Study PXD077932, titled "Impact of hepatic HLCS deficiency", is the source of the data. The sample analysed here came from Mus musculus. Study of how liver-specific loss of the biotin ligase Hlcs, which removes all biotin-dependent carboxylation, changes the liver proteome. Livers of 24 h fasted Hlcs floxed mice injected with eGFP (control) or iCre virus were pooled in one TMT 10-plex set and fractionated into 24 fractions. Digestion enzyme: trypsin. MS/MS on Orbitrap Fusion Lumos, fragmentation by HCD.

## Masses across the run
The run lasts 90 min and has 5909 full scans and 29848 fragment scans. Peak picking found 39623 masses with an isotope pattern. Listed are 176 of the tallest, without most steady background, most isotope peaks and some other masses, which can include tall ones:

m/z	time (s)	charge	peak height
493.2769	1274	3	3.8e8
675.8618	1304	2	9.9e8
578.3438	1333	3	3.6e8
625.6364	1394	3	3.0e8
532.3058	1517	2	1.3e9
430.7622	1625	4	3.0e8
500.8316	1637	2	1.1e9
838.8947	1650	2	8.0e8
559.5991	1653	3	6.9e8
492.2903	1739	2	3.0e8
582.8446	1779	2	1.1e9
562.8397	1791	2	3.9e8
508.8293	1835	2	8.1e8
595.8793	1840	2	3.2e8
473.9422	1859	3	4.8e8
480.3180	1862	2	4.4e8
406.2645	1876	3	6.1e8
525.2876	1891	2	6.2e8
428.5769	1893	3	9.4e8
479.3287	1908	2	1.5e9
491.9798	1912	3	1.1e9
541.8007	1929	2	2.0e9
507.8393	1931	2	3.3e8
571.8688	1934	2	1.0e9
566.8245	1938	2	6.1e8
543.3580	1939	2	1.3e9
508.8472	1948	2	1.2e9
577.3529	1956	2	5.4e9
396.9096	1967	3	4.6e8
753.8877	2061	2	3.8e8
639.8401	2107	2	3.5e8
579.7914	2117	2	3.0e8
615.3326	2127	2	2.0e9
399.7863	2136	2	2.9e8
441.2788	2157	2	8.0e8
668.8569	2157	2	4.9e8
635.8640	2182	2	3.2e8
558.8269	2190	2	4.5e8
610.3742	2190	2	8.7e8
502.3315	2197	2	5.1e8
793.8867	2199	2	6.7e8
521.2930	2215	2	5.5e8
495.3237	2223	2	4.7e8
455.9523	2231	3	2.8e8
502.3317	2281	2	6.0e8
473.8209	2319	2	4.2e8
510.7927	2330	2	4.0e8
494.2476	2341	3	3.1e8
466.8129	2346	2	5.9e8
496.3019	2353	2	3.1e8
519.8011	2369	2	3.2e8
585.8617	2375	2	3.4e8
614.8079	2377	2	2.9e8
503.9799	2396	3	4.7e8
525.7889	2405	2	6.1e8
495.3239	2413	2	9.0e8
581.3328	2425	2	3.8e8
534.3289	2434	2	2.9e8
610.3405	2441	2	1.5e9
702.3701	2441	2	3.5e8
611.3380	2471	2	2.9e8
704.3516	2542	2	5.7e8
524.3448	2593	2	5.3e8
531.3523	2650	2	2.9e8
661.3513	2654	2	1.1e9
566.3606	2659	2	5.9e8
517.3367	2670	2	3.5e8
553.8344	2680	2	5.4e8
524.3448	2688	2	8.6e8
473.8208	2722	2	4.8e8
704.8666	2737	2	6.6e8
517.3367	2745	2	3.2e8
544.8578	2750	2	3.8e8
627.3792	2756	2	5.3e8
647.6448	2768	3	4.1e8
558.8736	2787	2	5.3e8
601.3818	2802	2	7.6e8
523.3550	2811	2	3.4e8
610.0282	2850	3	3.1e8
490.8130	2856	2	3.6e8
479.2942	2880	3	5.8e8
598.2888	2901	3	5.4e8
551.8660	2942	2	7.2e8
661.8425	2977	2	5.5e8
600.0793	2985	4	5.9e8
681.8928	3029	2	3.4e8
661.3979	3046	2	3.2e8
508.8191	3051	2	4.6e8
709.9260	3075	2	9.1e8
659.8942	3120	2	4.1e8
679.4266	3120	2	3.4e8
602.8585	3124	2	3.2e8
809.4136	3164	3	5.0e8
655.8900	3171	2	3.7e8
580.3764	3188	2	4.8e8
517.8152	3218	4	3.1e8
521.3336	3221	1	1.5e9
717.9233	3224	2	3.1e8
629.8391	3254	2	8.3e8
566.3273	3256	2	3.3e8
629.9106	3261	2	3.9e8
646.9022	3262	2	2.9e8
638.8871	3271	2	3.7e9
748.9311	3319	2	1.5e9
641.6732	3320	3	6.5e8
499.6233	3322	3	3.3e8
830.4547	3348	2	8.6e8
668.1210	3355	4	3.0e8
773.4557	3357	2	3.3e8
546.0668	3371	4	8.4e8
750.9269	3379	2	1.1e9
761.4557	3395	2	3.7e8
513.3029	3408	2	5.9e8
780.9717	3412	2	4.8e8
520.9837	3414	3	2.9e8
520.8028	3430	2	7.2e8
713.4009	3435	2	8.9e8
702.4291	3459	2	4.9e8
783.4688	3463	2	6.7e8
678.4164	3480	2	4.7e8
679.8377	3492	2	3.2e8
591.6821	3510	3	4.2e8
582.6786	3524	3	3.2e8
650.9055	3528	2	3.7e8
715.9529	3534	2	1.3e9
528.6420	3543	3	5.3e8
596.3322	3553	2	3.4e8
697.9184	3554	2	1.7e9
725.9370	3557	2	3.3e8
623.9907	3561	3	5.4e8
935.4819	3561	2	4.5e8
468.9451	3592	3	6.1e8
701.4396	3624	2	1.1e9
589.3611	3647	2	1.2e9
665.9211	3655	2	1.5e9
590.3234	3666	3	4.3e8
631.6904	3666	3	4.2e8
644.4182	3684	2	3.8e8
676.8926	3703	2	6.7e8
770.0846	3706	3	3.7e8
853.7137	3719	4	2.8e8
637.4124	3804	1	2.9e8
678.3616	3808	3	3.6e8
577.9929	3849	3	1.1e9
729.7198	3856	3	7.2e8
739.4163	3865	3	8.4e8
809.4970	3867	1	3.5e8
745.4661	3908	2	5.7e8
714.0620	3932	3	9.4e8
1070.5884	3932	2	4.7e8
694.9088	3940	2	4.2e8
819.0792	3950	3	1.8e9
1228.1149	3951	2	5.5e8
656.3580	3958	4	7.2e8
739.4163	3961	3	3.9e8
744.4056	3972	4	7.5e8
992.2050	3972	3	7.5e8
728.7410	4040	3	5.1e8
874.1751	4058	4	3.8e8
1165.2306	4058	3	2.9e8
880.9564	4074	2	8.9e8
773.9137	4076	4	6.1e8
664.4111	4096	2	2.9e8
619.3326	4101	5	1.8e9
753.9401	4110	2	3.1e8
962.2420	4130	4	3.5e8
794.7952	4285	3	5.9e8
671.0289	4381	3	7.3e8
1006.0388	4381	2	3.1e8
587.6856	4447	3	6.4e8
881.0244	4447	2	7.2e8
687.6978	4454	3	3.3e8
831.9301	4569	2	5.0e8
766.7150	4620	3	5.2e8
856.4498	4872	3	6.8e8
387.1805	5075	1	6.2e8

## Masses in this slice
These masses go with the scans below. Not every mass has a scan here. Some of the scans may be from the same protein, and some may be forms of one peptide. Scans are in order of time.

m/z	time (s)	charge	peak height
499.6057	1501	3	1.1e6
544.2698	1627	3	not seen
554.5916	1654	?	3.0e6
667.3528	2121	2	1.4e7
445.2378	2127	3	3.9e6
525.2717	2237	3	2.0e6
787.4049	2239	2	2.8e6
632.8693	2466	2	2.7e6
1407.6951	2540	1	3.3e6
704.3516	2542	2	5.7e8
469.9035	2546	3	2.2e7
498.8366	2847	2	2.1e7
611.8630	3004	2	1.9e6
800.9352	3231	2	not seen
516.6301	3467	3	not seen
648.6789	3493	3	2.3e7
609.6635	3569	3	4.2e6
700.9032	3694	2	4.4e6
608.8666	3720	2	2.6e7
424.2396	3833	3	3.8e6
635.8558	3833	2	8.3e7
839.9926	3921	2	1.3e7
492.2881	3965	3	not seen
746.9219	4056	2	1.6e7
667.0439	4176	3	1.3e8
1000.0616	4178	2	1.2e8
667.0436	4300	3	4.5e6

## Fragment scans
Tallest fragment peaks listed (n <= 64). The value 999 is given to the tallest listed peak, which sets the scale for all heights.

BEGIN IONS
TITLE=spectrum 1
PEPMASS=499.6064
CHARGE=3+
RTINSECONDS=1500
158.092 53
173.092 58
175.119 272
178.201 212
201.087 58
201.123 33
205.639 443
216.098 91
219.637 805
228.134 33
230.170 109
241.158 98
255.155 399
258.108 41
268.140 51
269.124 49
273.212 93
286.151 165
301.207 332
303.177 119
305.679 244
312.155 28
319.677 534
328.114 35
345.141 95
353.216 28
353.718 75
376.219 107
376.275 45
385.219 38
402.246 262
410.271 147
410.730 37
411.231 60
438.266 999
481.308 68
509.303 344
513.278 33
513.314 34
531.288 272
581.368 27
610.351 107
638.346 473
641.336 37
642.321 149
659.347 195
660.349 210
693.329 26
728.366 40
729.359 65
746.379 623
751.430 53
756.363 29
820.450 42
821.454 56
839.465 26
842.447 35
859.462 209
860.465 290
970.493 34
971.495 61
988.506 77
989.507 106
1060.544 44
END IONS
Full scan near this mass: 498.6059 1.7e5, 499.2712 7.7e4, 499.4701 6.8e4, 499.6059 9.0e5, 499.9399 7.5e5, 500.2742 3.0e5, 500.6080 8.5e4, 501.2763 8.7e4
Fragment ions: 175.12 -> y1, 303.18 -> y2, 402.25 -> y3, 531.29 -> y4, 659.35 -> y5, 746.38 -> y6, 859.46 -> y7, 988.51 -> y8, 301.21 -> b1, 438.27 -> b2, 219.64 -> b2++, 509.30 -> b3, 255.16 -> b3++, 638.35 -> b4, 319.68 -> b4++, 751.43 -> b5, 376.22 -> b5++, 158.09 -> y1-NH3, 286.15 -> y2-NH3, 385.22 -> y3-NH3, 513.28 -> y4-H2O, 641.34 -> y5-H2O, 642.32 -> y5-NH3, 728.37 -> y6-H2O, 729.36 -> y6-NH3, 970.49 -> y8-H2O, 820.45 -> b6-H2O, 410.73 -> b6-H2O++, 273.21 -> a1, 410.27 -> a2, 481.31 -> a3, 610.35 -> a4, 173.09 -> internal AE-CO, 201.09 -> internal AE, 201.12 -> internal LS, 216.10 -> internal SQ, 228.13 -> internal VQ, 258.11 -> internal QE, 345.14 -> internal SQE, 230.17 -> whole tag
Best hit: (tmt)-AHAELSQEVQR 0.99

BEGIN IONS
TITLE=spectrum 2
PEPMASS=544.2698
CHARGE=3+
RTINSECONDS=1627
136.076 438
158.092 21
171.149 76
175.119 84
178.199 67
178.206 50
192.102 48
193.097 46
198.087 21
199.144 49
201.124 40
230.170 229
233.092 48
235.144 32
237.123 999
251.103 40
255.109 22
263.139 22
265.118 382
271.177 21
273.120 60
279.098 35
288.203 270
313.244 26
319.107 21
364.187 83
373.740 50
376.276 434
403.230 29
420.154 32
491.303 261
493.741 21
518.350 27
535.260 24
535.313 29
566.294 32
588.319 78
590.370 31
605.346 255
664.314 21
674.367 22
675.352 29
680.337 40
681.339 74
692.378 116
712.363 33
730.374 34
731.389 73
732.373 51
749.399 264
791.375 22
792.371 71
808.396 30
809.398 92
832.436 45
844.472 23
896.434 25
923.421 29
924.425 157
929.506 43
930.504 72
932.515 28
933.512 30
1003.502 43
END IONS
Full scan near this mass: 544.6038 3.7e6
Fragment ions: 376.28 -> y1, 491.30 -> y2, 605.35 -> y3, 692.38 -> y4, 749.40 -> y5, 896.43 -> y6, 265.12 -> b2, 364.19 -> b3, 588.32 -> y3-NH3, 674.37 -> y4-H2O, 675.35 -> y4-NH3, 731.39 -> y5-H2O, 732.37 -> y5-NH3, 832.44 -> y6-CH4SO, 1003.50 -> y8-CH4SO, 237.12 -> a2, 171.15 -> internal VV-CO, 199.14 -> internal VV, 201.12 -> internal VT, 235.14 -> internal YV-CO, 255.11 -> internal TGN-H2O, 263.14 -> internal YV, 273.12 -> internal TGN, 319.11 -> internal GNM(ox), 420.15 -> internal TGNM(ox), 136.08 -> immonium Y, 230.17 -> whole tag
Best hit: TYVVTGNM(ox)GSNDK(tmt) 0.99

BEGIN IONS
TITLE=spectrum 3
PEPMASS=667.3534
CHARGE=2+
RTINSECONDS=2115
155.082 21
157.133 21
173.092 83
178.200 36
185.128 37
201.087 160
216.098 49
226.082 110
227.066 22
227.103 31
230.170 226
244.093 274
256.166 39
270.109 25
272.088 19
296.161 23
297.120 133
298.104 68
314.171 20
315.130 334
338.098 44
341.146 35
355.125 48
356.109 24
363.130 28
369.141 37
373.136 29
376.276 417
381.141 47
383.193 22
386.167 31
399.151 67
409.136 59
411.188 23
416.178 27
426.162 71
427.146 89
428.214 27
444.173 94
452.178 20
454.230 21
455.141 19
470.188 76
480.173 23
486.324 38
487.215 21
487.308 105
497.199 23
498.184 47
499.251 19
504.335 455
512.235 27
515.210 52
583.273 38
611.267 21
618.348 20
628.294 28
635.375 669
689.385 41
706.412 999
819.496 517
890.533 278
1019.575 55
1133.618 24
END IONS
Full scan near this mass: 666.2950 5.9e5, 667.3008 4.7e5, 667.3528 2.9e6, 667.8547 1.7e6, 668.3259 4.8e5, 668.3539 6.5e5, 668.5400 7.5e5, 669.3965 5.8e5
Fragment ions: 376.28 -> y1, 504.34 -> y2, 635.38 -> y3, 706.41 -> y4, 819.50 -> y5, 890.53 -> y6, 1019.58 -> y7, 1133.62 -> y8, 201.09 -> b2, 315.13 -> b3, 444.17 -> b4, 515.21 -> b5, 628.29 -> b6, 486.32 -> y2-H2O, 487.31 -> y2-NH3, 618.35 -> y3-NH3, 689.39 -> y4-NH3, 297.12 -> b3-H2O, 298.10 -> b3-NH3, 426.16 -> b4-H2O, 427.15 -> b4-NH3, 497.20 -> b5-H2O, 498.18 -> b5-NH3, 611.27 -> b6-NH3, 173.09 -> a2, 416.18 -> a4, 487.22 -> a5, 157.13 -> internal AL-CO, 185.13 -> internal AL, 216.10 -> internal EN-CO, 226.08 -> internal EN-H2O, 244.09 -> internal EN, 256.17 -> internal ALA, 296.16 -> internal EAL-H2O, 314.17 -> internal EAL, 355.13 -> internal ENE-H2O, 373.14 -> internal ENE, 428.21 -> internal NEAL, 230.17 -> whole tag
Best hit: AENEALAMQK(tmt) 0.99

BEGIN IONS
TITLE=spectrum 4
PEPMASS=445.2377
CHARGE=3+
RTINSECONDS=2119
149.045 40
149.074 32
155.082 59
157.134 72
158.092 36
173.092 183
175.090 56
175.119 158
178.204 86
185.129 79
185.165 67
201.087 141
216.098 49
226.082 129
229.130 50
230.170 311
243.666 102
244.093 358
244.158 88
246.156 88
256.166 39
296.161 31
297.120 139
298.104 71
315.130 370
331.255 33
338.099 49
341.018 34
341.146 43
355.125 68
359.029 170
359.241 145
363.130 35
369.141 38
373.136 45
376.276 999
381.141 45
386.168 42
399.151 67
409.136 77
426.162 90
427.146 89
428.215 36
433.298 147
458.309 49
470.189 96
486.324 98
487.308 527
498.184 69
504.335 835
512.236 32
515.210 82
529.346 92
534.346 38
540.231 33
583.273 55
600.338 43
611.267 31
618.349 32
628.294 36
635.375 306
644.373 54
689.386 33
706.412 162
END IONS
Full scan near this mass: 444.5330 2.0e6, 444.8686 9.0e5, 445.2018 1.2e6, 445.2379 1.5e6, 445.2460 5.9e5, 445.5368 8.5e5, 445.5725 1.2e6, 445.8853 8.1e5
The same neutral mass as scan 3, at another charge and at about the same time. Shared peaks include scan 3's b2, b3, b5, b6, y1, y2, y3 and y4.
Fragment ions: 376.28 -> y1, 504.34 -> y2, 635.38 -> y3, 706.41 -> y4, 201.09 -> b2, 315.13 -> b3, 515.21 -> b5, 628.29 -> b6, 486.32 -> y2-H2O, 487.31 -> y2-NH3, 244.16 -> y2-NH3++, 618.35 -> y3-NH3, 689.39 -> y4-NH3, 297.12 -> b3-H2O, 298.10 -> b3-NH3, 426.16 -> b4-H2O, 427.15 -> b4-NH3, 498.18 -> b5-NH3, 611.27 -> b6-NH3, 173.09 -> a2, 157.13 -> internal AL-CO, 185.13 -> internal AL, 216.10 -> internal EN-CO, 226.08 -> internal EN-H2O, 244.09 -> internal EN, 256.17 -> internal ALA, 355.13 -> internal ENE-H2O, 373.14 -> internal ENE, 428.22 -> internal NEAL, 230.17 -> whole tag
Best hit: AENEALAMQK(tmt) 0.99

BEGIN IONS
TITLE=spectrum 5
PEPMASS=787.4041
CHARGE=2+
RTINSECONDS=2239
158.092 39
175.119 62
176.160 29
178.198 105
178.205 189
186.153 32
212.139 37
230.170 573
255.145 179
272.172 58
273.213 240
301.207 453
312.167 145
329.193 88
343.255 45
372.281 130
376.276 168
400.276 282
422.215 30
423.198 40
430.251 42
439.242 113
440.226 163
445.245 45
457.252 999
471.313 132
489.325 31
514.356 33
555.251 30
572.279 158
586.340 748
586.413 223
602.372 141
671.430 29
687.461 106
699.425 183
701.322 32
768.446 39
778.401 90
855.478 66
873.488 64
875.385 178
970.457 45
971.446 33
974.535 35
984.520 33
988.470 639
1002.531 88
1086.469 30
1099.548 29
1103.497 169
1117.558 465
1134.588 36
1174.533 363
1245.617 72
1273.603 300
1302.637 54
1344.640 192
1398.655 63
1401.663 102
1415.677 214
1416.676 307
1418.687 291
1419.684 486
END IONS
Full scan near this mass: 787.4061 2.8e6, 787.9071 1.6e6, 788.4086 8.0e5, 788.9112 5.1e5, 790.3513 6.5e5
Fragment ions: 175.12 -> y1, 272.17 -> y2, 329.19 -> y3, 457.25 -> y4, 572.28 -> y5, 701.32 -> y6, 875.39 -> y8, 988.47 -> y9, 1103.50 -> y10, 1174.53 -> y11, 1273.60 -> y12, 301.21 -> b1, 400.28 -> b2, 471.31 -> b3, 586.34 -> b4, 699.43 -> b5, 873.49 -> b7, 1002.53 -> b8, 1117.56 -> b9, 1245.62 -> b10, 1302.64 -> b11, 158.09 -> y1-NH3, 255.15 -> y2-NH3, 312.17 -> y3-NH3, 439.24 -> y4-H2O, 440.23 -> y4-NH3, 555.25 -> y5-NH3, 970.46 -> y9-H2O, 971.45 -> y9-NH3, 1086.47 -> y10-NH3, 768.45 -> b6-H2O, 855.48 -> b7-H2O, 984.52 -> b8-H2O, 1099.55 -> b9-H2O, 273.21 -> a1, 372.28 -> a2, 671.43 -> a5, 974.54 -> a8, 778.40 -> precursor-H2O++, 230.17 -> whole tag
Best hit: (tmt)-AVADISSEDQGPR 0.99

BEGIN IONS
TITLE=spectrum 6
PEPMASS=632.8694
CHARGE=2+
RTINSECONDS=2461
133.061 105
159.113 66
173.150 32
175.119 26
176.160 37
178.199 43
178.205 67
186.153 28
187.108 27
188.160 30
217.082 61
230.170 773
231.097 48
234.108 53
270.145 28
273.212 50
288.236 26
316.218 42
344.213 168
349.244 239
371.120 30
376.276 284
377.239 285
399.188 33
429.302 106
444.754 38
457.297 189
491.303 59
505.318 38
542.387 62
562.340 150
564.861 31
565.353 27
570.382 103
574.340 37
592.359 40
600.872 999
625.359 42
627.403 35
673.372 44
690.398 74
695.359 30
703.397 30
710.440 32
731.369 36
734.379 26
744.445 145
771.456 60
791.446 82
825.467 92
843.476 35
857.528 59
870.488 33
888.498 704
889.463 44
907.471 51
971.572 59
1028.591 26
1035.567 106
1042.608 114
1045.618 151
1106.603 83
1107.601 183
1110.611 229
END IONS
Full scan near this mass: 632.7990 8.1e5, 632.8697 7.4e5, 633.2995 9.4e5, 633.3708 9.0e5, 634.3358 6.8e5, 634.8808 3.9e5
Fragment ions: 376.28 -> y1, 505.32 -> y2, 562.34 -> y3, 690.40 -> y4, 791.45 -> y5, 888.50 -> y6, 444.75 -> y6++, 377.24 -> b1, 703.40 -> b4, 889.46 -> b6, 673.37 -> y4-NH3, 870.49 -> y6-H2O, 349.24 -> a1, 230.17 -> whole tag
Best hit: (tmt)-FPTQGEK(tmt) 0.99

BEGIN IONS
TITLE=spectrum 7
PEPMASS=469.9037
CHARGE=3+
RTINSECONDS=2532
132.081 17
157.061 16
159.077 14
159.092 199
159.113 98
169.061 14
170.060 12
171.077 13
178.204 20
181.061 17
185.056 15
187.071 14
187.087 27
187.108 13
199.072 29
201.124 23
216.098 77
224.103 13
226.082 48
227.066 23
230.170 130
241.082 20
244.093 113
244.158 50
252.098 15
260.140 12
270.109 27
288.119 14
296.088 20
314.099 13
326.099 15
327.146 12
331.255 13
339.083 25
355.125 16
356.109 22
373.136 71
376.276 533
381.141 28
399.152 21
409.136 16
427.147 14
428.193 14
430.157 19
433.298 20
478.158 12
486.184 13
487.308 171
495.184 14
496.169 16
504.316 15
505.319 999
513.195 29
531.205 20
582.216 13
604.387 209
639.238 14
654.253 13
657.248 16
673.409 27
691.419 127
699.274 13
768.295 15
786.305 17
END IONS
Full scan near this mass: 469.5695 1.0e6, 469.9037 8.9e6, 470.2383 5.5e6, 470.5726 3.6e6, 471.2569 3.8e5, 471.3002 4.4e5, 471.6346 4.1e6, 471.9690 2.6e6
Fragment ions: 376.28 -> y1, 505.32 -> y2, 604.39 -> y3, 691.42 -> y4, 244.09 -> b2, 373.14 -> b3, 430.16 -> b4, 531.21 -> b5, 487.31 -> y2-H2O, 244.16 -> y2-H2O++, 673.41 -> y4-H2O, 226.08 -> b2-H2O, 227.07 -> b2-NH3, 355.13 -> b3-H2O, 356.11 -> b3-NH3, 513.20 -> b5-H2O, 699.27 -> b6-H2O, 786.31 -> b7-H2O, 216.10 -> a2, 159.08 -> internal GT, 159.11 -> internal SV-CO, 169.06 -> internal EG-H2O, 187.07 -> internal EG, 187.11 -> internal SV, 270.11 -> internal EGT-H2O, 288.12 -> internal EGT, 159.09 -> immonium W, 230.17 -> whole tag
Best hit: NEEGTWSVEK(tmt) 0.99

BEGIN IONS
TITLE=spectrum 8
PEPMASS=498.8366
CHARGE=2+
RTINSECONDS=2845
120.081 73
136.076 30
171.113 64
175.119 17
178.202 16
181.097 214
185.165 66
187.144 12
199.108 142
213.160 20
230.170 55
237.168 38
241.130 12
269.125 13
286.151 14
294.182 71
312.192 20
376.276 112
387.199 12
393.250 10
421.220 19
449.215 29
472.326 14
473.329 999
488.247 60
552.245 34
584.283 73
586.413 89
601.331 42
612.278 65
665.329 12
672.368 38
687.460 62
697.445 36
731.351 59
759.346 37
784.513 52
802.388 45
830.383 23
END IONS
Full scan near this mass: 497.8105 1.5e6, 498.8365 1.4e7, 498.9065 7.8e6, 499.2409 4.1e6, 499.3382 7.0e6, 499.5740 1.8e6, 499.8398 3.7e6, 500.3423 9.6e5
Fragment ions: 376.28 -> y1, 473.33 -> y2, 586.41 -> y3, 687.46 -> y4, 784.51 -> y5, 213.16 -> b2, 393.25 -> b4-H2O, 185.17 -> a2, 171.11 -> internal PT-CO, 181.10 -> internal PT-H2O, 199.11 -> internal PT, 294.18 -> internal LPT-H2O, 312.19 -> internal LPT, 230.17 -> whole tag
Best hit: VLPTIPK(tmt) 0.99

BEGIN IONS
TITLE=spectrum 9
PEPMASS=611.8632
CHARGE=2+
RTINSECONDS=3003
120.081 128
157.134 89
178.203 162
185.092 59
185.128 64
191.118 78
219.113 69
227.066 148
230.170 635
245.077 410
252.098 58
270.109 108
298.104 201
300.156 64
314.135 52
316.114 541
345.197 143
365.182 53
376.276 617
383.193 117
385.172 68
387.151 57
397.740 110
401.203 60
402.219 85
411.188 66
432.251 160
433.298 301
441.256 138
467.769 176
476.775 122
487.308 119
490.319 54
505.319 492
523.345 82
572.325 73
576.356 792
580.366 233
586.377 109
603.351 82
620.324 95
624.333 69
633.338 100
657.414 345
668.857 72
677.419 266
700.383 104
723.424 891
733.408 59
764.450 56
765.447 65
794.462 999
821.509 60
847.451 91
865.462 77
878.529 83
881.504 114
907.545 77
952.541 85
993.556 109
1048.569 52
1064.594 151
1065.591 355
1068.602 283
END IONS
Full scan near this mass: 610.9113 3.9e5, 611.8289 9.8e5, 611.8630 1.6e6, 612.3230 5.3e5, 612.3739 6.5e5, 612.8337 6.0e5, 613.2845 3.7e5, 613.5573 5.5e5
Fragment ions: 376.28 -> y1, 490.32 -> y2, 821.51 -> y5, 402.22 -> b2, 620.32 -> b4, 733.41 -> b5, 847.45 -> b6, 586.38 -> y3-NH3, 603.35 -> precursor-NH3++, 120.08 -> immonium F, 230.17 -> whole tag
Best hit: (tmt)-GDAFLNK(tmt) 0.80 or (tmt)-DGAFLNK(tmt) 0.05

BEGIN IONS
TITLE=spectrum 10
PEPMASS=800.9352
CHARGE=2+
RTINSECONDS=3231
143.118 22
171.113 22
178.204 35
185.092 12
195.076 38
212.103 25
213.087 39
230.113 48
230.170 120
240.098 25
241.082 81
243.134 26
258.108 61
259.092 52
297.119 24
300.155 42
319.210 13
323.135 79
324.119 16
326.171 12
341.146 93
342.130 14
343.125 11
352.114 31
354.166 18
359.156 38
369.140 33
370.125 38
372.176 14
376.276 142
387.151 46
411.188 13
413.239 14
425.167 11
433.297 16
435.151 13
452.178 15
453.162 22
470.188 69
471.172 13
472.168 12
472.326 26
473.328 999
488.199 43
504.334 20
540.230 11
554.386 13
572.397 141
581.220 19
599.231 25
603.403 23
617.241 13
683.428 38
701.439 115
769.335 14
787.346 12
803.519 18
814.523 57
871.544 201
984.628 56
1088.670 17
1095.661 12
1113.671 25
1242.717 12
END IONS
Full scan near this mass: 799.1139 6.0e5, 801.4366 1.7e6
Fragment ions: 376.28 -> y1, 473.33 -> y2, 572.40 -> y3, 701.44 -> y4, 814.52 -> y5, 871.54 -> y6, 984.63 -> y7, 1113.67 -> y8, 1242.72 -> y9, 359.16 -> b3, 488.20 -> b4, 617.24 -> b5, 787.35 -> b7, 554.39 -> y3-H2O, 683.43 -> y4-H2O, 1095.66 -> y8-H2O, 213.09 -> b2-H2O, 341.15 -> b3-H2O, 342.13 -> b3-NH3, 470.19 -> b4-H2O, 471.17 -> b4-NH3, 599.23 -> b5-H2O, 769.34 -> b7-H2O, 143.12 -> internal LG-CO, 171.11 -> internal LG, 212.10 -> internal TQ-H2O, 230.11 -> internal TQ, 240.10 -> internal QE-H2O, 241.08 -> internal EE-H2O, 243.13 -> internal EL, 258.11 -> internal QE, 259.09 -> internal EE, 300.16 -> internal ELG, 326.17 -> internal EVP, 354.17 -> internal EEL-H2O, 369.14 -> internal QEE-H2O, 372.18 -> internal EEL, 387.15 -> internal QEE, 413.24 -> internal ELGL, 230.17 -> whole tag
Best hit: ETQEELGLEVPK(tmt) 0.95

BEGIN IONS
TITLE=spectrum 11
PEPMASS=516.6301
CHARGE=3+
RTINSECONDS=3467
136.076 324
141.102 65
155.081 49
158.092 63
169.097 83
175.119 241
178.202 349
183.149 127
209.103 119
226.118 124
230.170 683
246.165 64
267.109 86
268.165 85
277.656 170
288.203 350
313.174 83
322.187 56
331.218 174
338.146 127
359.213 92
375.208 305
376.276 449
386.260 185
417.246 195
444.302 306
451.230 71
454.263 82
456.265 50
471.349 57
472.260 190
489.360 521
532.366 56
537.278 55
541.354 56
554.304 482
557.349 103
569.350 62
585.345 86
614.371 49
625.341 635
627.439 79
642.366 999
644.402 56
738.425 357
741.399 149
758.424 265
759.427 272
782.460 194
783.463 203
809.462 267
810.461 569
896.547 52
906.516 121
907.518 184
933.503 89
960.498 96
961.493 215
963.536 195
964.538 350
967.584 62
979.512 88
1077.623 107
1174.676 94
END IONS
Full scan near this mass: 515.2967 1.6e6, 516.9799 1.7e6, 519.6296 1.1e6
Fragment ions: 175.12 -> y1, 288.20 -> y2, 417.25 -> y3, 554.30 -> y4, 277.66 -> y4++, 625.34 -> y5, 313.17 -> y5++, 738.43 -> y6, 809.46 -> y7, 906.52 -> y8, 963.54 -> y9, 359.21 -> b1, 472.26 -> b2, 585.35 -> b3, 642.37 -> b4, 810.46 -> b6, 158.09 -> y1-NH3, 537.28 -> y4-NH3, 331.22 -> a1, 557.35 -> a3, 614.37 -> a4, 782.46 -> a6, 141.10 -> internal PA-CO, 155.08 -> internal GP, 169.10 -> internal PA, 209.10 -> internal AH, 226.12 -> internal GPA, 267.11 -> internal HE, 268.17 -> internal LGP, 322.19 -> internal LAH, 338.15 -> internal AHE, 451.23 -> internal LAHE, 230.17 -> whole tag
Best hit: (tmt)-EP(ox)LGPALAHELR 0.70

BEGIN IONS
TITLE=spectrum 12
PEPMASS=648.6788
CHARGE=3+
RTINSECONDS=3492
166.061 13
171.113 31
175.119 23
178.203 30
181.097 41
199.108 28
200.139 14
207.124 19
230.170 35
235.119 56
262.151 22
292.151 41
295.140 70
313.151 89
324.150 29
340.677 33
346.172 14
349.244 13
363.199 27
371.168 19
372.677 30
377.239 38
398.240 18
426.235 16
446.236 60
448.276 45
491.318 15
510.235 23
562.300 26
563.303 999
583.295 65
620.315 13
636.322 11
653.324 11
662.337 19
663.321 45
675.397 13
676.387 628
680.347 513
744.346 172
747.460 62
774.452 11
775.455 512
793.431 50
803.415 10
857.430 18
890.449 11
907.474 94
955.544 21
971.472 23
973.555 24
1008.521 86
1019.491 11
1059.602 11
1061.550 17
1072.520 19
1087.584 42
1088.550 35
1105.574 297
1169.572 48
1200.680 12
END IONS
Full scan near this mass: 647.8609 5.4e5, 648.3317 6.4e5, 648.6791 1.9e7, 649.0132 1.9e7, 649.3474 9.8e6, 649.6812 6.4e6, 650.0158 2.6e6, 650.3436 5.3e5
Fragment ions: 175.12 -> y1, 262.15 -> y2, 363.20 -> y3, 510.24 -> y4, 324.15 -> y5++, 744.35 -> y6, 372.68 -> y6++, 857.43 -> y7, 971.47 -> y8, 1072.52 -> y9, 1169.57 -> y10, 377.24 -> b1, 448.28 -> b2, 563.30 -> b3, 676.39 -> b4, 775.46 -> b5, 973.56 -> b7, 1200.68 -> b9, 346.17 -> y3-NH3, 446.24 -> y4-CH4SO, 583.30 -> y5-CH4SO, 292.15 -> y5-CH4SO++, 680.35 -> y6-CH4SO, 340.68 -> y6-CH4SO++, 793.43 -> y7-CH4SO, 907.47 -> y8-CH4SO, 1008.52 -> y9-CH4SO, 1105.57 -> y10-CH4SO, 955.54 -> b7-H2O, 349.24 -> a1, 747.46 -> a5, 171.11 -> internal PT-CO, 181.10 -> internal PT-H2O, 199.11 -> internal PT, 207.12 -> internal PH-CO, 235.12 -> internal PH, 295.14 -> internal PTN-H2O, 313.15 -> internal PTN, 426.24 -> internal PTNL, 230.17 -> whole tag
Best hit: (tmt)-FADIVPTNLPHM(ox)TSR 0.99

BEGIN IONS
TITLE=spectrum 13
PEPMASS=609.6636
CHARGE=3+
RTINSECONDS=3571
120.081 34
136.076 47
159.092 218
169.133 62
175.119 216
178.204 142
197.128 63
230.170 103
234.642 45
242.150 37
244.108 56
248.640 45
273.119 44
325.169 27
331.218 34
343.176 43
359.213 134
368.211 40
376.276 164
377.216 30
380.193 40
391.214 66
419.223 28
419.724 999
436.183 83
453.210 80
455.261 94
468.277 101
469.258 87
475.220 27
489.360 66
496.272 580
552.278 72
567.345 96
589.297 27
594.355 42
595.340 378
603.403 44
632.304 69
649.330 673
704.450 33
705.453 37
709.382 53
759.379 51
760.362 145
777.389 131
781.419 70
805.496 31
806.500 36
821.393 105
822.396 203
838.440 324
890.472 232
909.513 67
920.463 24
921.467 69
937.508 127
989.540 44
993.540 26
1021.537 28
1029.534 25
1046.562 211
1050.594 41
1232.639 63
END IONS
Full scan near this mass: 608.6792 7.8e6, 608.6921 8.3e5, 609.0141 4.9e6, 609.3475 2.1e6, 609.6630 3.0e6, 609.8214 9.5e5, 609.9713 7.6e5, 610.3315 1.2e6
Fragment ions: 175.12 -> y1, 453.21 -> y3, 552.28 -> y4, 649.33 -> y5, 325.17 -> y5++, 777.39 -> y6, 890.47 -> y7, 989.54 -> y8, 1046.56 -> y9, 1232.64 -> y10, 359.21 -> b1, 496.27 -> b2, 248.64 -> b2++, 595.34 -> b3, 781.42 -> b4, 391.21 -> b4++, 838.44 -> b5, 419.72 -> b5++, 937.51 -> b6, 469.26 -> b6++, 1050.59 -> b7, 273.12 -> y2-NH3, 436.18 -> y3-NH3, 632.30 -> y5-NH3, 759.38 -> y6-H2O, 760.36 -> y6-NH3, 380.19 -> y6-H2O++, 1029.53 -> y9-NH3, 331.22 -> a1, 468.28 -> a2, 567.35 -> a3, 909.51 -> a6, 169.13 -> internal PV-CO, 197.13 -> internal PV, 242.15 -> internal LQ, 244.11 -> internal WG, 343.18 -> internal VWG, 475.22 -> internal PVYD, 136.08 -> immonium Y, 159.09 -> immonium W, 230.17 -> whole tag
Best hit: (tmt)-EHVWGVLQPVYDR 0.99

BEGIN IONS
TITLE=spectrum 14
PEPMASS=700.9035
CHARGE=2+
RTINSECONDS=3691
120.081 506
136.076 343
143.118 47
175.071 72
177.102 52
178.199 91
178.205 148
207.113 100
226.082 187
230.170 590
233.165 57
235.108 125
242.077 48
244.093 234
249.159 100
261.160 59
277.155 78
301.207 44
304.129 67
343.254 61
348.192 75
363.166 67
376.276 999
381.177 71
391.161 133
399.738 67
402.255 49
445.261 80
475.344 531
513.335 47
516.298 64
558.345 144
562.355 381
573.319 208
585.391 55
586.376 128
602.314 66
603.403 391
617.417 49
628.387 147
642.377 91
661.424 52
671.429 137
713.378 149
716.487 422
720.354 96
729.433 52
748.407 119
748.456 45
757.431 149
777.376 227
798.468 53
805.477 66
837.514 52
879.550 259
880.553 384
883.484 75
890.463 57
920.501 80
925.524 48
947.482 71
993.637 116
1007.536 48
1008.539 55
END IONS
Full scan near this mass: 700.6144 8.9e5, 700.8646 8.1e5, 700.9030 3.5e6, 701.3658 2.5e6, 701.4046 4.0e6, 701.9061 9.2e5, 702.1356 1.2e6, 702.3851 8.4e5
Fragment ions: 376.28 -> y1, 475.34 -> y2, 603.40 -> y3, 716.49 -> y4, 879.55 -> y5, 175.07 -> b2, 585.39 -> y3-H2O, 586.38 -> y3-NH3, 244.09 -> b3-H2O, 391.16 -> b4-H2O, 207.11 -> internal SF-CO, 233.17 -> internal FL-CO, 235.11 -> internal SF, 249.16 -> internal LY-CO, 261.16 -> internal FL, 277.16 -> internal LY, 348.19 -> internal SFL, 120.08 -> immonium F, 136.08 -> immonium Y, 230.17 -> whole tag
Best hit: SSSFLYLQVK(tmt) 0.99

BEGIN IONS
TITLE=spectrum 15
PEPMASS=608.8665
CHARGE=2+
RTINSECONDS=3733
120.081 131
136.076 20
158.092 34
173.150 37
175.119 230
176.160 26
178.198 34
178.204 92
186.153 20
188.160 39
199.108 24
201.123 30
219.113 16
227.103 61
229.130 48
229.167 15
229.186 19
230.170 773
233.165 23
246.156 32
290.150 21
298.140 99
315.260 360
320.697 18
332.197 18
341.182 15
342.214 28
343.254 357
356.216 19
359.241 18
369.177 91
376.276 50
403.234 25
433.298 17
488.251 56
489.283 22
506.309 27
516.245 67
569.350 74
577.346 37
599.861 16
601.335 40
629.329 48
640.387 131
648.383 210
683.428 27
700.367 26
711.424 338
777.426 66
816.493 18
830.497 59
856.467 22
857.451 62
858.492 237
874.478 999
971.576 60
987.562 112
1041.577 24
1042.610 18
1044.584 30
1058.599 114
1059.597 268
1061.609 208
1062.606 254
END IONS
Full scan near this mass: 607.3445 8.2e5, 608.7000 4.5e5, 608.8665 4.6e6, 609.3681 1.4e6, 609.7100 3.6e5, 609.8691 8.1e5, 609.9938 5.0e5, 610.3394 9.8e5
Fragment ions: 175.12 -> y1, 246.16 -> y2, 359.24 -> y3, 506.31 -> y4, 577.35 -> y5, 648.38 -> y6, 777.43 -> y7, 874.48 -> y8, 343.25 -> b1, 569.35 -> b3, 640.39 -> b4, 711.42 -> b5, 858.49 -> b6, 971.58 -> b7, 1042.61 -> b8, 158.09 -> y1-NH3, 229.13 -> y2-NH3, 342.21 -> y3-NH3, 489.28 -> y4-NH3, 856.47 -> y8-H2O, 857.45 -> y8-NH3, 315.26 -> a1, 683.43 -> a5, 830.50 -> a6, 599.86 -> precursor-H2O++, 199.11 -> internal PE-CO, 219.11 -> internal AF, 227.10 -> internal PE, 290.15 -> internal AAF, 298.14 -> internal PEA, 332.20 -> internal AFL, 369.18 -> internal PEAA, 403.23 -> internal AAFL, 516.25 -> internal PEAAF, 629.33 -> internal PEAAFL, 120.08 -> immonium F, 230.17 -> whole tag
Best hit: (tmt)-LPEAAFLAR 0.99

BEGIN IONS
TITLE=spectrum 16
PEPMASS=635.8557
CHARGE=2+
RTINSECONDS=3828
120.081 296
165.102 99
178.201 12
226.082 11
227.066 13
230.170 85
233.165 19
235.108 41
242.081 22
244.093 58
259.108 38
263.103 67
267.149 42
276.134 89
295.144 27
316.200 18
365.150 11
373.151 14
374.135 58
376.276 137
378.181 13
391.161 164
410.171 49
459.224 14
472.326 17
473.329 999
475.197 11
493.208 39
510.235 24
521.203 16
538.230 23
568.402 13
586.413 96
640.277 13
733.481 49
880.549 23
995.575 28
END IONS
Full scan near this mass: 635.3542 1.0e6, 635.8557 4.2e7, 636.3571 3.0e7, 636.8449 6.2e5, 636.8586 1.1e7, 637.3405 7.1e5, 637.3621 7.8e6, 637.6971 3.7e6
Fragment ions: 376.28 -> y1, 473.33 -> y2, 586.41 -> y3, 733.48 -> y4, 880.55 -> y5, 995.58 -> y6, 276.13 -> b2, 391.16 -> b3, 538.23 -> b4, 568.40 -> y3-H2O, 259.11 -> b2-NH3, 373.15 -> b3-H2O, 374.14 -> b3-NH3, 521.20 -> b4-NH3, 510.24 -> a4, 235.11 -> internal DF-CO, 244.09 -> internal QD, 263.10 -> internal DF, 267.15 -> internal FF-CO, 295.14 -> internal FF, 410.17 -> internal DFF, 120.08 -> immonium F, 230.17 -> whole tag
Best hit: FQDFFIPK(tmt) 0.99

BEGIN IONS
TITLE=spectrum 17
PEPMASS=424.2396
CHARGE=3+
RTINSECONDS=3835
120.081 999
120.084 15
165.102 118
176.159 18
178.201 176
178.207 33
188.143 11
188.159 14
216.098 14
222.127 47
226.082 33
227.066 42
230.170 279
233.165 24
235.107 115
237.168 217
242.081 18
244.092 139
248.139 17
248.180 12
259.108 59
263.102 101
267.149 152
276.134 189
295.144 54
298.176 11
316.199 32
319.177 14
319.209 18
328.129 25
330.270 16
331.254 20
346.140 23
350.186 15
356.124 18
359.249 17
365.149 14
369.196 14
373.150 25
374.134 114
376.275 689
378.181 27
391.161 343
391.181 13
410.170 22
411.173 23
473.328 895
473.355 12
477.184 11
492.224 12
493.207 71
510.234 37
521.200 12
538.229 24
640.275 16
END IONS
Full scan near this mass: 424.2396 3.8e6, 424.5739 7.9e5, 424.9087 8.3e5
Same neutral mass as scan 16, at another charge and at about the same time. Shared peaks include scan 16's b2, b3, b4, y1 and y2.
Fragment ions: 376.28 -> y1, 473.33 -> y2, 237.17 -> y2++, 276.13 -> b2, 391.16 -> b3, 538.23 -> b4, 359.25 -> y1-NH3, 259.11 -> b2-NH3, 373.15 -> b3-H2O, 374.13 -> b3-NH3, 521.20 -> b4-NH3, 248.14 -> a2, 510.23 -> a4, 216.10 -> internal QD-CO, 235.11 -> internal DF-CO, 244.09 -> internal QD, 263.10 -> internal DF, 267.15 -> internal FF-CO, 295.14 -> internal FF, 410.17 -> internal DFF, 120.08 -> immonium F, 230.17 -> whole tag
Best hit: FQDFFIPK(tmt) 0.95

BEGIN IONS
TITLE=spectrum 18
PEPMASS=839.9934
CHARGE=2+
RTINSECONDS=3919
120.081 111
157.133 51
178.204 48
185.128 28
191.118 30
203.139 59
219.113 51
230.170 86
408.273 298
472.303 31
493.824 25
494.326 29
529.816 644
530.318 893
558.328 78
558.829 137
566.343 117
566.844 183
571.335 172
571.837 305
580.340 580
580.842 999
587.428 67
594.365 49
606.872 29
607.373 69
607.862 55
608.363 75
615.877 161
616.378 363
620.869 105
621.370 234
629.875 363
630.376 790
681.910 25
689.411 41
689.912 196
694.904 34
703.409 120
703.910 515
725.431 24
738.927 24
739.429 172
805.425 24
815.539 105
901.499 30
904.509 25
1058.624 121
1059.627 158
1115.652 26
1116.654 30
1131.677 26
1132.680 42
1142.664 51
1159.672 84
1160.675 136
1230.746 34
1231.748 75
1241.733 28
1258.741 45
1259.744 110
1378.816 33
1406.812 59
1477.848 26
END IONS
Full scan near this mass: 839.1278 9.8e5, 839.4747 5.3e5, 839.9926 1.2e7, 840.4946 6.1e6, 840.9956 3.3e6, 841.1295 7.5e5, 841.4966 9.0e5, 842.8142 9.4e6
Fragment ions: no ion series assigned
Best hit: no reliable match

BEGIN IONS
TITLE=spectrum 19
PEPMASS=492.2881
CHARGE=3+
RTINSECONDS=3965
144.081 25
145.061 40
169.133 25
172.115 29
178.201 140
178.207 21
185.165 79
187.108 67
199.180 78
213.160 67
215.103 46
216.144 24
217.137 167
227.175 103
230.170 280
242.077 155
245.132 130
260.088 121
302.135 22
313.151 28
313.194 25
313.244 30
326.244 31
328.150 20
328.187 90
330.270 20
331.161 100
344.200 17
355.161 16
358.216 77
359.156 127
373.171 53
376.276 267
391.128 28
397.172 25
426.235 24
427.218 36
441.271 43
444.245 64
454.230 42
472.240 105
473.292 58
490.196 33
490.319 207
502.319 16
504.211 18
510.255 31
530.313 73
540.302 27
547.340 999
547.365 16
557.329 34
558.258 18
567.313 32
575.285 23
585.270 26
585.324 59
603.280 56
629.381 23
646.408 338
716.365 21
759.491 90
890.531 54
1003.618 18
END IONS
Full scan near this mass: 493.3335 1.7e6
Fragment ions: 376.28 -> y1, 490.32 -> y2, 547.34 -> y3, 646.41 -> y4, 759.49 -> y5, 890.53 -> y6, 1003.62 -> y7, 145.06 -> b2, 260.09 -> b3, 359.16 -> b4, 472.24 -> b5, 585.32 -> b6, 716.37 -> b7, 473.29 -> y2-NH3, 530.31 -> y3-NH3, 629.38 -> y4-NH3, 242.08 -> b3-H2O, 454.23 -> b5-H2O, 567.31 -> b6-H2O, 331.16 -> a4, 444.25 -> a5, 557.33 -> a6, 185.17 -> internal VI-CO, 187.11 -> internal DV-CO, 199.18 -> internal II-CO, 213.16 -> internal VI, 215.10 -> internal DV, 217.14 -> internal IM-CO, 227.18 -> internal II, 245.13 -> internal IM, 302.14 -> internal SDV, 326.24 -> internal VII, 328.19 -> internal DVI, 344.20 -> internal MLV, 358.22 -> internal IIM, 441.27 -> internal DVII, 230.17 -> whole tag
Best hit: GSDVIIMLVGNK(tmt) 0.99

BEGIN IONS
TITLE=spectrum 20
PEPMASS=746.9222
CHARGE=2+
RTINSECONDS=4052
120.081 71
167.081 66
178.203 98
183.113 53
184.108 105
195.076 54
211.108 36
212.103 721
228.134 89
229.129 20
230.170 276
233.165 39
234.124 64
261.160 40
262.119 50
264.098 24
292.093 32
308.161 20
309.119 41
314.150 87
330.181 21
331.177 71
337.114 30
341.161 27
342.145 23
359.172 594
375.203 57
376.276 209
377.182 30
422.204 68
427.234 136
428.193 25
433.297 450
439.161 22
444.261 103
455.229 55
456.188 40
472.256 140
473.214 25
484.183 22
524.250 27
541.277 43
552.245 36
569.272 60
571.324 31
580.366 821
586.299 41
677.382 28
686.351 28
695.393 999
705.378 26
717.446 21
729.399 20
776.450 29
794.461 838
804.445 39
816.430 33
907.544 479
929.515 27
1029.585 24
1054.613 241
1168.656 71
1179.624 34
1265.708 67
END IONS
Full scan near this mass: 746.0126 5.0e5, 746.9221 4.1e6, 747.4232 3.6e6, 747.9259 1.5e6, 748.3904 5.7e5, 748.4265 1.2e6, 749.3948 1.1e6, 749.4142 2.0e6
Fragment ions: 376.28 -> y1, 433.30 -> y2, 580.37 -> y3, 695.39 -> y4, 794.46 -> y5, 907.54 -> y6, 1054.61 -> y7, 1168.66 -> y8, 1265.71 -> y9, 228.13 -> b2, 586.30 -> b5, 677.38 -> y4-H2O, 776.45 -> y5-H2O, 211.11 -> b2-NH3, 308.16 -> b3-NH3, 422.20 -> b4-NH3, 569.27 -> b5-NH3, 184.11 -> internal NP-CO, 212.10 -> internal NP, 233.17 -> internal FL-CO, 234.12 -> internal NF-CO, 261.16 -> internal FL, 262.12 -> internal NF, 359.17 -> internal PNF, 375.20 -> internal NFL, 472.26 -> internal PNFL, 473.21 -> internal NPNF, 571.32 -> internal PNFLV, 686.35 -> internal PNFLVD, 120.08 -> immonium F, 230.17 -> whole tag
Best hit: LNPNFLVDFGK(tmt) 0.99

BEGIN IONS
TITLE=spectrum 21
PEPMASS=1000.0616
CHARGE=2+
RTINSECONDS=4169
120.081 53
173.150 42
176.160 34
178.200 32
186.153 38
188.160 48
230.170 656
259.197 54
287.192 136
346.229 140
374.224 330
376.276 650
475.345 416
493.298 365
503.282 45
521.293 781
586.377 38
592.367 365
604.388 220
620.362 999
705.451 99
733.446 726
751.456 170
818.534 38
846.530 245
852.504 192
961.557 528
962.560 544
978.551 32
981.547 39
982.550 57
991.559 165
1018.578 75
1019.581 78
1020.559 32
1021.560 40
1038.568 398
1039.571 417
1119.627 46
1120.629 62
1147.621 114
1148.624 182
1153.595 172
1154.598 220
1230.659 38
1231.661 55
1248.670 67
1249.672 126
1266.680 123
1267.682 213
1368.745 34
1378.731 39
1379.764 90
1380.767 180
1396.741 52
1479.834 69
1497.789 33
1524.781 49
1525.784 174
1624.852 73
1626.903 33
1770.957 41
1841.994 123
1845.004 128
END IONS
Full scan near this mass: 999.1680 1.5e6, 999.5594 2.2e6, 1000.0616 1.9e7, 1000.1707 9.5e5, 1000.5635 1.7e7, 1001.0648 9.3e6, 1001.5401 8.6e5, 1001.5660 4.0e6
Fragment ions: 376.28 -> y1, 475.35 -> y2, 604.39 -> y3, 751.46 -> y4, 852.50 -> y5, 981.55 -> y6, 1038.57 -> y7, 1153.60 -> y8, 1266.68 -> y9, 1379.76 -> y10, 287.19 -> b1, 374.22 -> b2, 521.29 -> b3, 620.36 -> b4, 733.45 -> b5, 846.53 -> b6, 961.56 -> b7, 1018.58 -> b8, 1147.62 -> b9, 1248.67 -> b10, 1524.78 -> b12, 586.38 -> y3-H2O, 1020.56 -> y7-H2O, 503.28 -> b3-H2O, 1230.66 -> b10-H2O, 259.20 -> a1, 346.23 -> a2, 493.30 -> a3, 592.37 -> a4, 705.45 -> a5, 818.53 -> a6, 1119.63 -> a9, 120.08 -> immonium F, 230.17 -> whole tag, 962.56 -> b7 13C, 1019.58 -> b8 13C, 1021.56 -> y7-H2O 13C, 1039.57 -> y7 13C, 1120.63 -> a9 13C, 1154.60 -> y8 13C, 1231.66 -> b10-H2O 13C
Best hit: (tmt)-GSFVLLDGETFEVK(tmt) 0.99

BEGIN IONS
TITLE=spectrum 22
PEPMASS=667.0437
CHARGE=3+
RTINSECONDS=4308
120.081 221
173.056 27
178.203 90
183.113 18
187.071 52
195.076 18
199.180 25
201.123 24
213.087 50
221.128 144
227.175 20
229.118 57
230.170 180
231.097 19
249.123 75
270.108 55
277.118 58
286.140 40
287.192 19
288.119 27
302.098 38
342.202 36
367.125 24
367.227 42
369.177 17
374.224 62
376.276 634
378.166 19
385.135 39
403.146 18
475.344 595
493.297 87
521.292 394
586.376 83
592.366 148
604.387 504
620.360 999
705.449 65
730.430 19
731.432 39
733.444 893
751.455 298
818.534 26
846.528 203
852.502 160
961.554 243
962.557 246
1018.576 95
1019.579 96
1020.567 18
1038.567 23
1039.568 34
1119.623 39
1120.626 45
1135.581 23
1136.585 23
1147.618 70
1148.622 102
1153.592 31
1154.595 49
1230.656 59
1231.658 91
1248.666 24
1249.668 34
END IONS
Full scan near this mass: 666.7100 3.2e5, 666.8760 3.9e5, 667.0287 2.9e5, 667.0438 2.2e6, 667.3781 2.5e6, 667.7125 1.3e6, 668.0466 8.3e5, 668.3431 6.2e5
The same neutral mass as scan 21, in a different charge state, but 2 min later. The peaks in common include scan 21's b10, y1, y2, y3, y4, y5, y7 and y8.
Fragment ions: 376.28 -> y1, 475.34 -> y2, 604.39 -> y3, 751.46 -> y4, 852.50 -> y5, 1038.57 -> y7, 1153.59 -> y8, 287.19 -> b1, 374.22 -> b2, 521.29 -> b3, 620.36 -> b4, 733.44 -> b5, 846.53 -> b6, 961.55 -> b7, 1018.58 -> b8, 1147.62 -> b9, 1248.67 -> b10, 586.38 -> y3-H2O, 367.23 -> y4-H2O++, 1135.58 -> y8-H2O, 1230.66 -> b10-H2O, 493.30 -> a3, 592.37 -> a4, 705.45 -> a5, 818.53 -> a6, 1119.62 -> a9, 173.06 -> internal DG, 187.07 -> internal GE, 199.18 -> internal LL-CO, 201.12 -> internal LD-CO, 213.09 -> internal ET-H2O, 221.13 -> internal TF-CO, 227.18 -> internal LL, 229.12 -> internal LD, 231.10 -> internal ET, 249.12 -> internal TF, 270.11 -> internal GET-H2O, 277.12 -> internal FE, 286.14 -> internal LDG, 288.12 -> internal GET, 302.10 -> internal DGE, 342.20 -> internal LLD, 378.17 -> internal ETF, 403.15 -> internal DGET, 120.08 -> immonium F, 230.17 -> whole tag, 962.56 -> b7 13C, 1019.58 -> b8 13C, 1120.63 -> a9 13C, 1136.59 -> y8-H2O 13C, 1249.67 -> b10 13C
Best hit: (tmt)-GSFVLLDGETFEVK(tmt) 0.99

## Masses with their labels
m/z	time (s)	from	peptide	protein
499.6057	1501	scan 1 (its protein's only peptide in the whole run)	(tmt)-AHAELSQEVQR	Gnptg (rests on one peptide)
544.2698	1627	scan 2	TYVVTGNM(ox)GSNDK(tmt)	DSG1 of Homo sapiens, a contaminant
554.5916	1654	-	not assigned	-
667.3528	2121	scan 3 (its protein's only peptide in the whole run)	AENEALAMQK(tmt)	Bcap31 (rests on one peptide)
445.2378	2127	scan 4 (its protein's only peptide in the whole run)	AENEALAMQK(tmt)	Bcap31 (rests on one peptide)
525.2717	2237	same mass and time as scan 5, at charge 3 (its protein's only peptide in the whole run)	(tmt)-AVADISSEDQGPR	Zhx3 (rests on one peptide)
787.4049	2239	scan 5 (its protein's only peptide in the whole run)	(tmt)-AVADISSEDQGPR	Zhx3 (rests on one peptide)
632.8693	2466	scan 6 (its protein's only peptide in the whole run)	(tmt)-FPTQGEK(tmt)	Pi4ka (rests on one peptide)
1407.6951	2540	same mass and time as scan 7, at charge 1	NEEGTWSVEK(tmt)	Selenbp2
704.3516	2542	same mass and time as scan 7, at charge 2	NEEGTWSVEK(tmt)	Selenbp2
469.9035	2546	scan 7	NEEGTWSVEK(tmt)	Selenbp2
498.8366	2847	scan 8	VLPTIPK(tmt)	Copb2
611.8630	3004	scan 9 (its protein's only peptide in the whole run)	(tmt)-GDAFLNK(tmt) (uncertain)	Abca1, if the peptide is right (rests on one peptide)
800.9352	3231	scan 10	ETQEELGLEVPK(tmt)	Nudt8
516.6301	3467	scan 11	(tmt)-EP(ox)LGPALAHELR (uncertain)	Selenbp2 (or a close relative), if the peptide is right
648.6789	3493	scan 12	(tmt)-FADIVPTNLPHM(ox)TSR	Cyp2d26
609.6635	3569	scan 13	(tmt)-EHVWGVLQPVYDR	Nudt8
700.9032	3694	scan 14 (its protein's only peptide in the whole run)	SSSFLYLQVK(tmt)	Htatip2 (rests on one peptide)
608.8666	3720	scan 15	(tmt)-LPEAAFLAR	Copb2
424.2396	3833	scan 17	FQDFFIPK(tmt)	Cyp2d26
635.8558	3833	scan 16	FQDFFIPK(tmt)	Cyp2d26
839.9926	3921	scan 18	not assigned	-
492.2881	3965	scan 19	GSDVIIMLVGNK(tmt)	Rab6a (or a close relative)
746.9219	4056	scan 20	LNPNFLVDFGK(tmt)	Selenbp2 (or a close relative)
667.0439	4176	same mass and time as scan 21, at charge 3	(tmt)-GSFVLLDGETFEVK(tmt)	Selenbp2 (or a close relative)
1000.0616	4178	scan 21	(tmt)-GSFVLLDGETFEVK(tmt)	Selenbp2 (or a close relative)
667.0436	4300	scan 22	(tmt)-GSFVLLDGETFEVK(tmt)	Selenbp2 (or a close relative)

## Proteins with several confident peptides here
- Scans 7, 20, 21 and 22: 3 peptides of Selenium-binding protein 2 (Selenbp2, Q63836). These scans cover residues 161-174, 280-289 and 438-448 of its 472 residues. 2 of the peptides could also come from a close relative. Scan 11 may belong here too.
- Scans 8 and 15: 2 peptides of Coatomer subunit beta' (Copb2, O55029). These scans cover residues 609-615 and 751-759 of its 905 residues.
- Scans 10 and 13: 2 peptides of Mitochondrial coenzyme A diphosphatase NUDT8 (Nudt8, Q9CR24). These scans cover residues 85-109 of its 210 residues.
- Scans 12, 16 and 17: 2 peptides of Cytochrome P450 2D26 (Cyp2d26, Q8CIM7). These scans cover residues 369-383 and 387-394 of its 500 residues.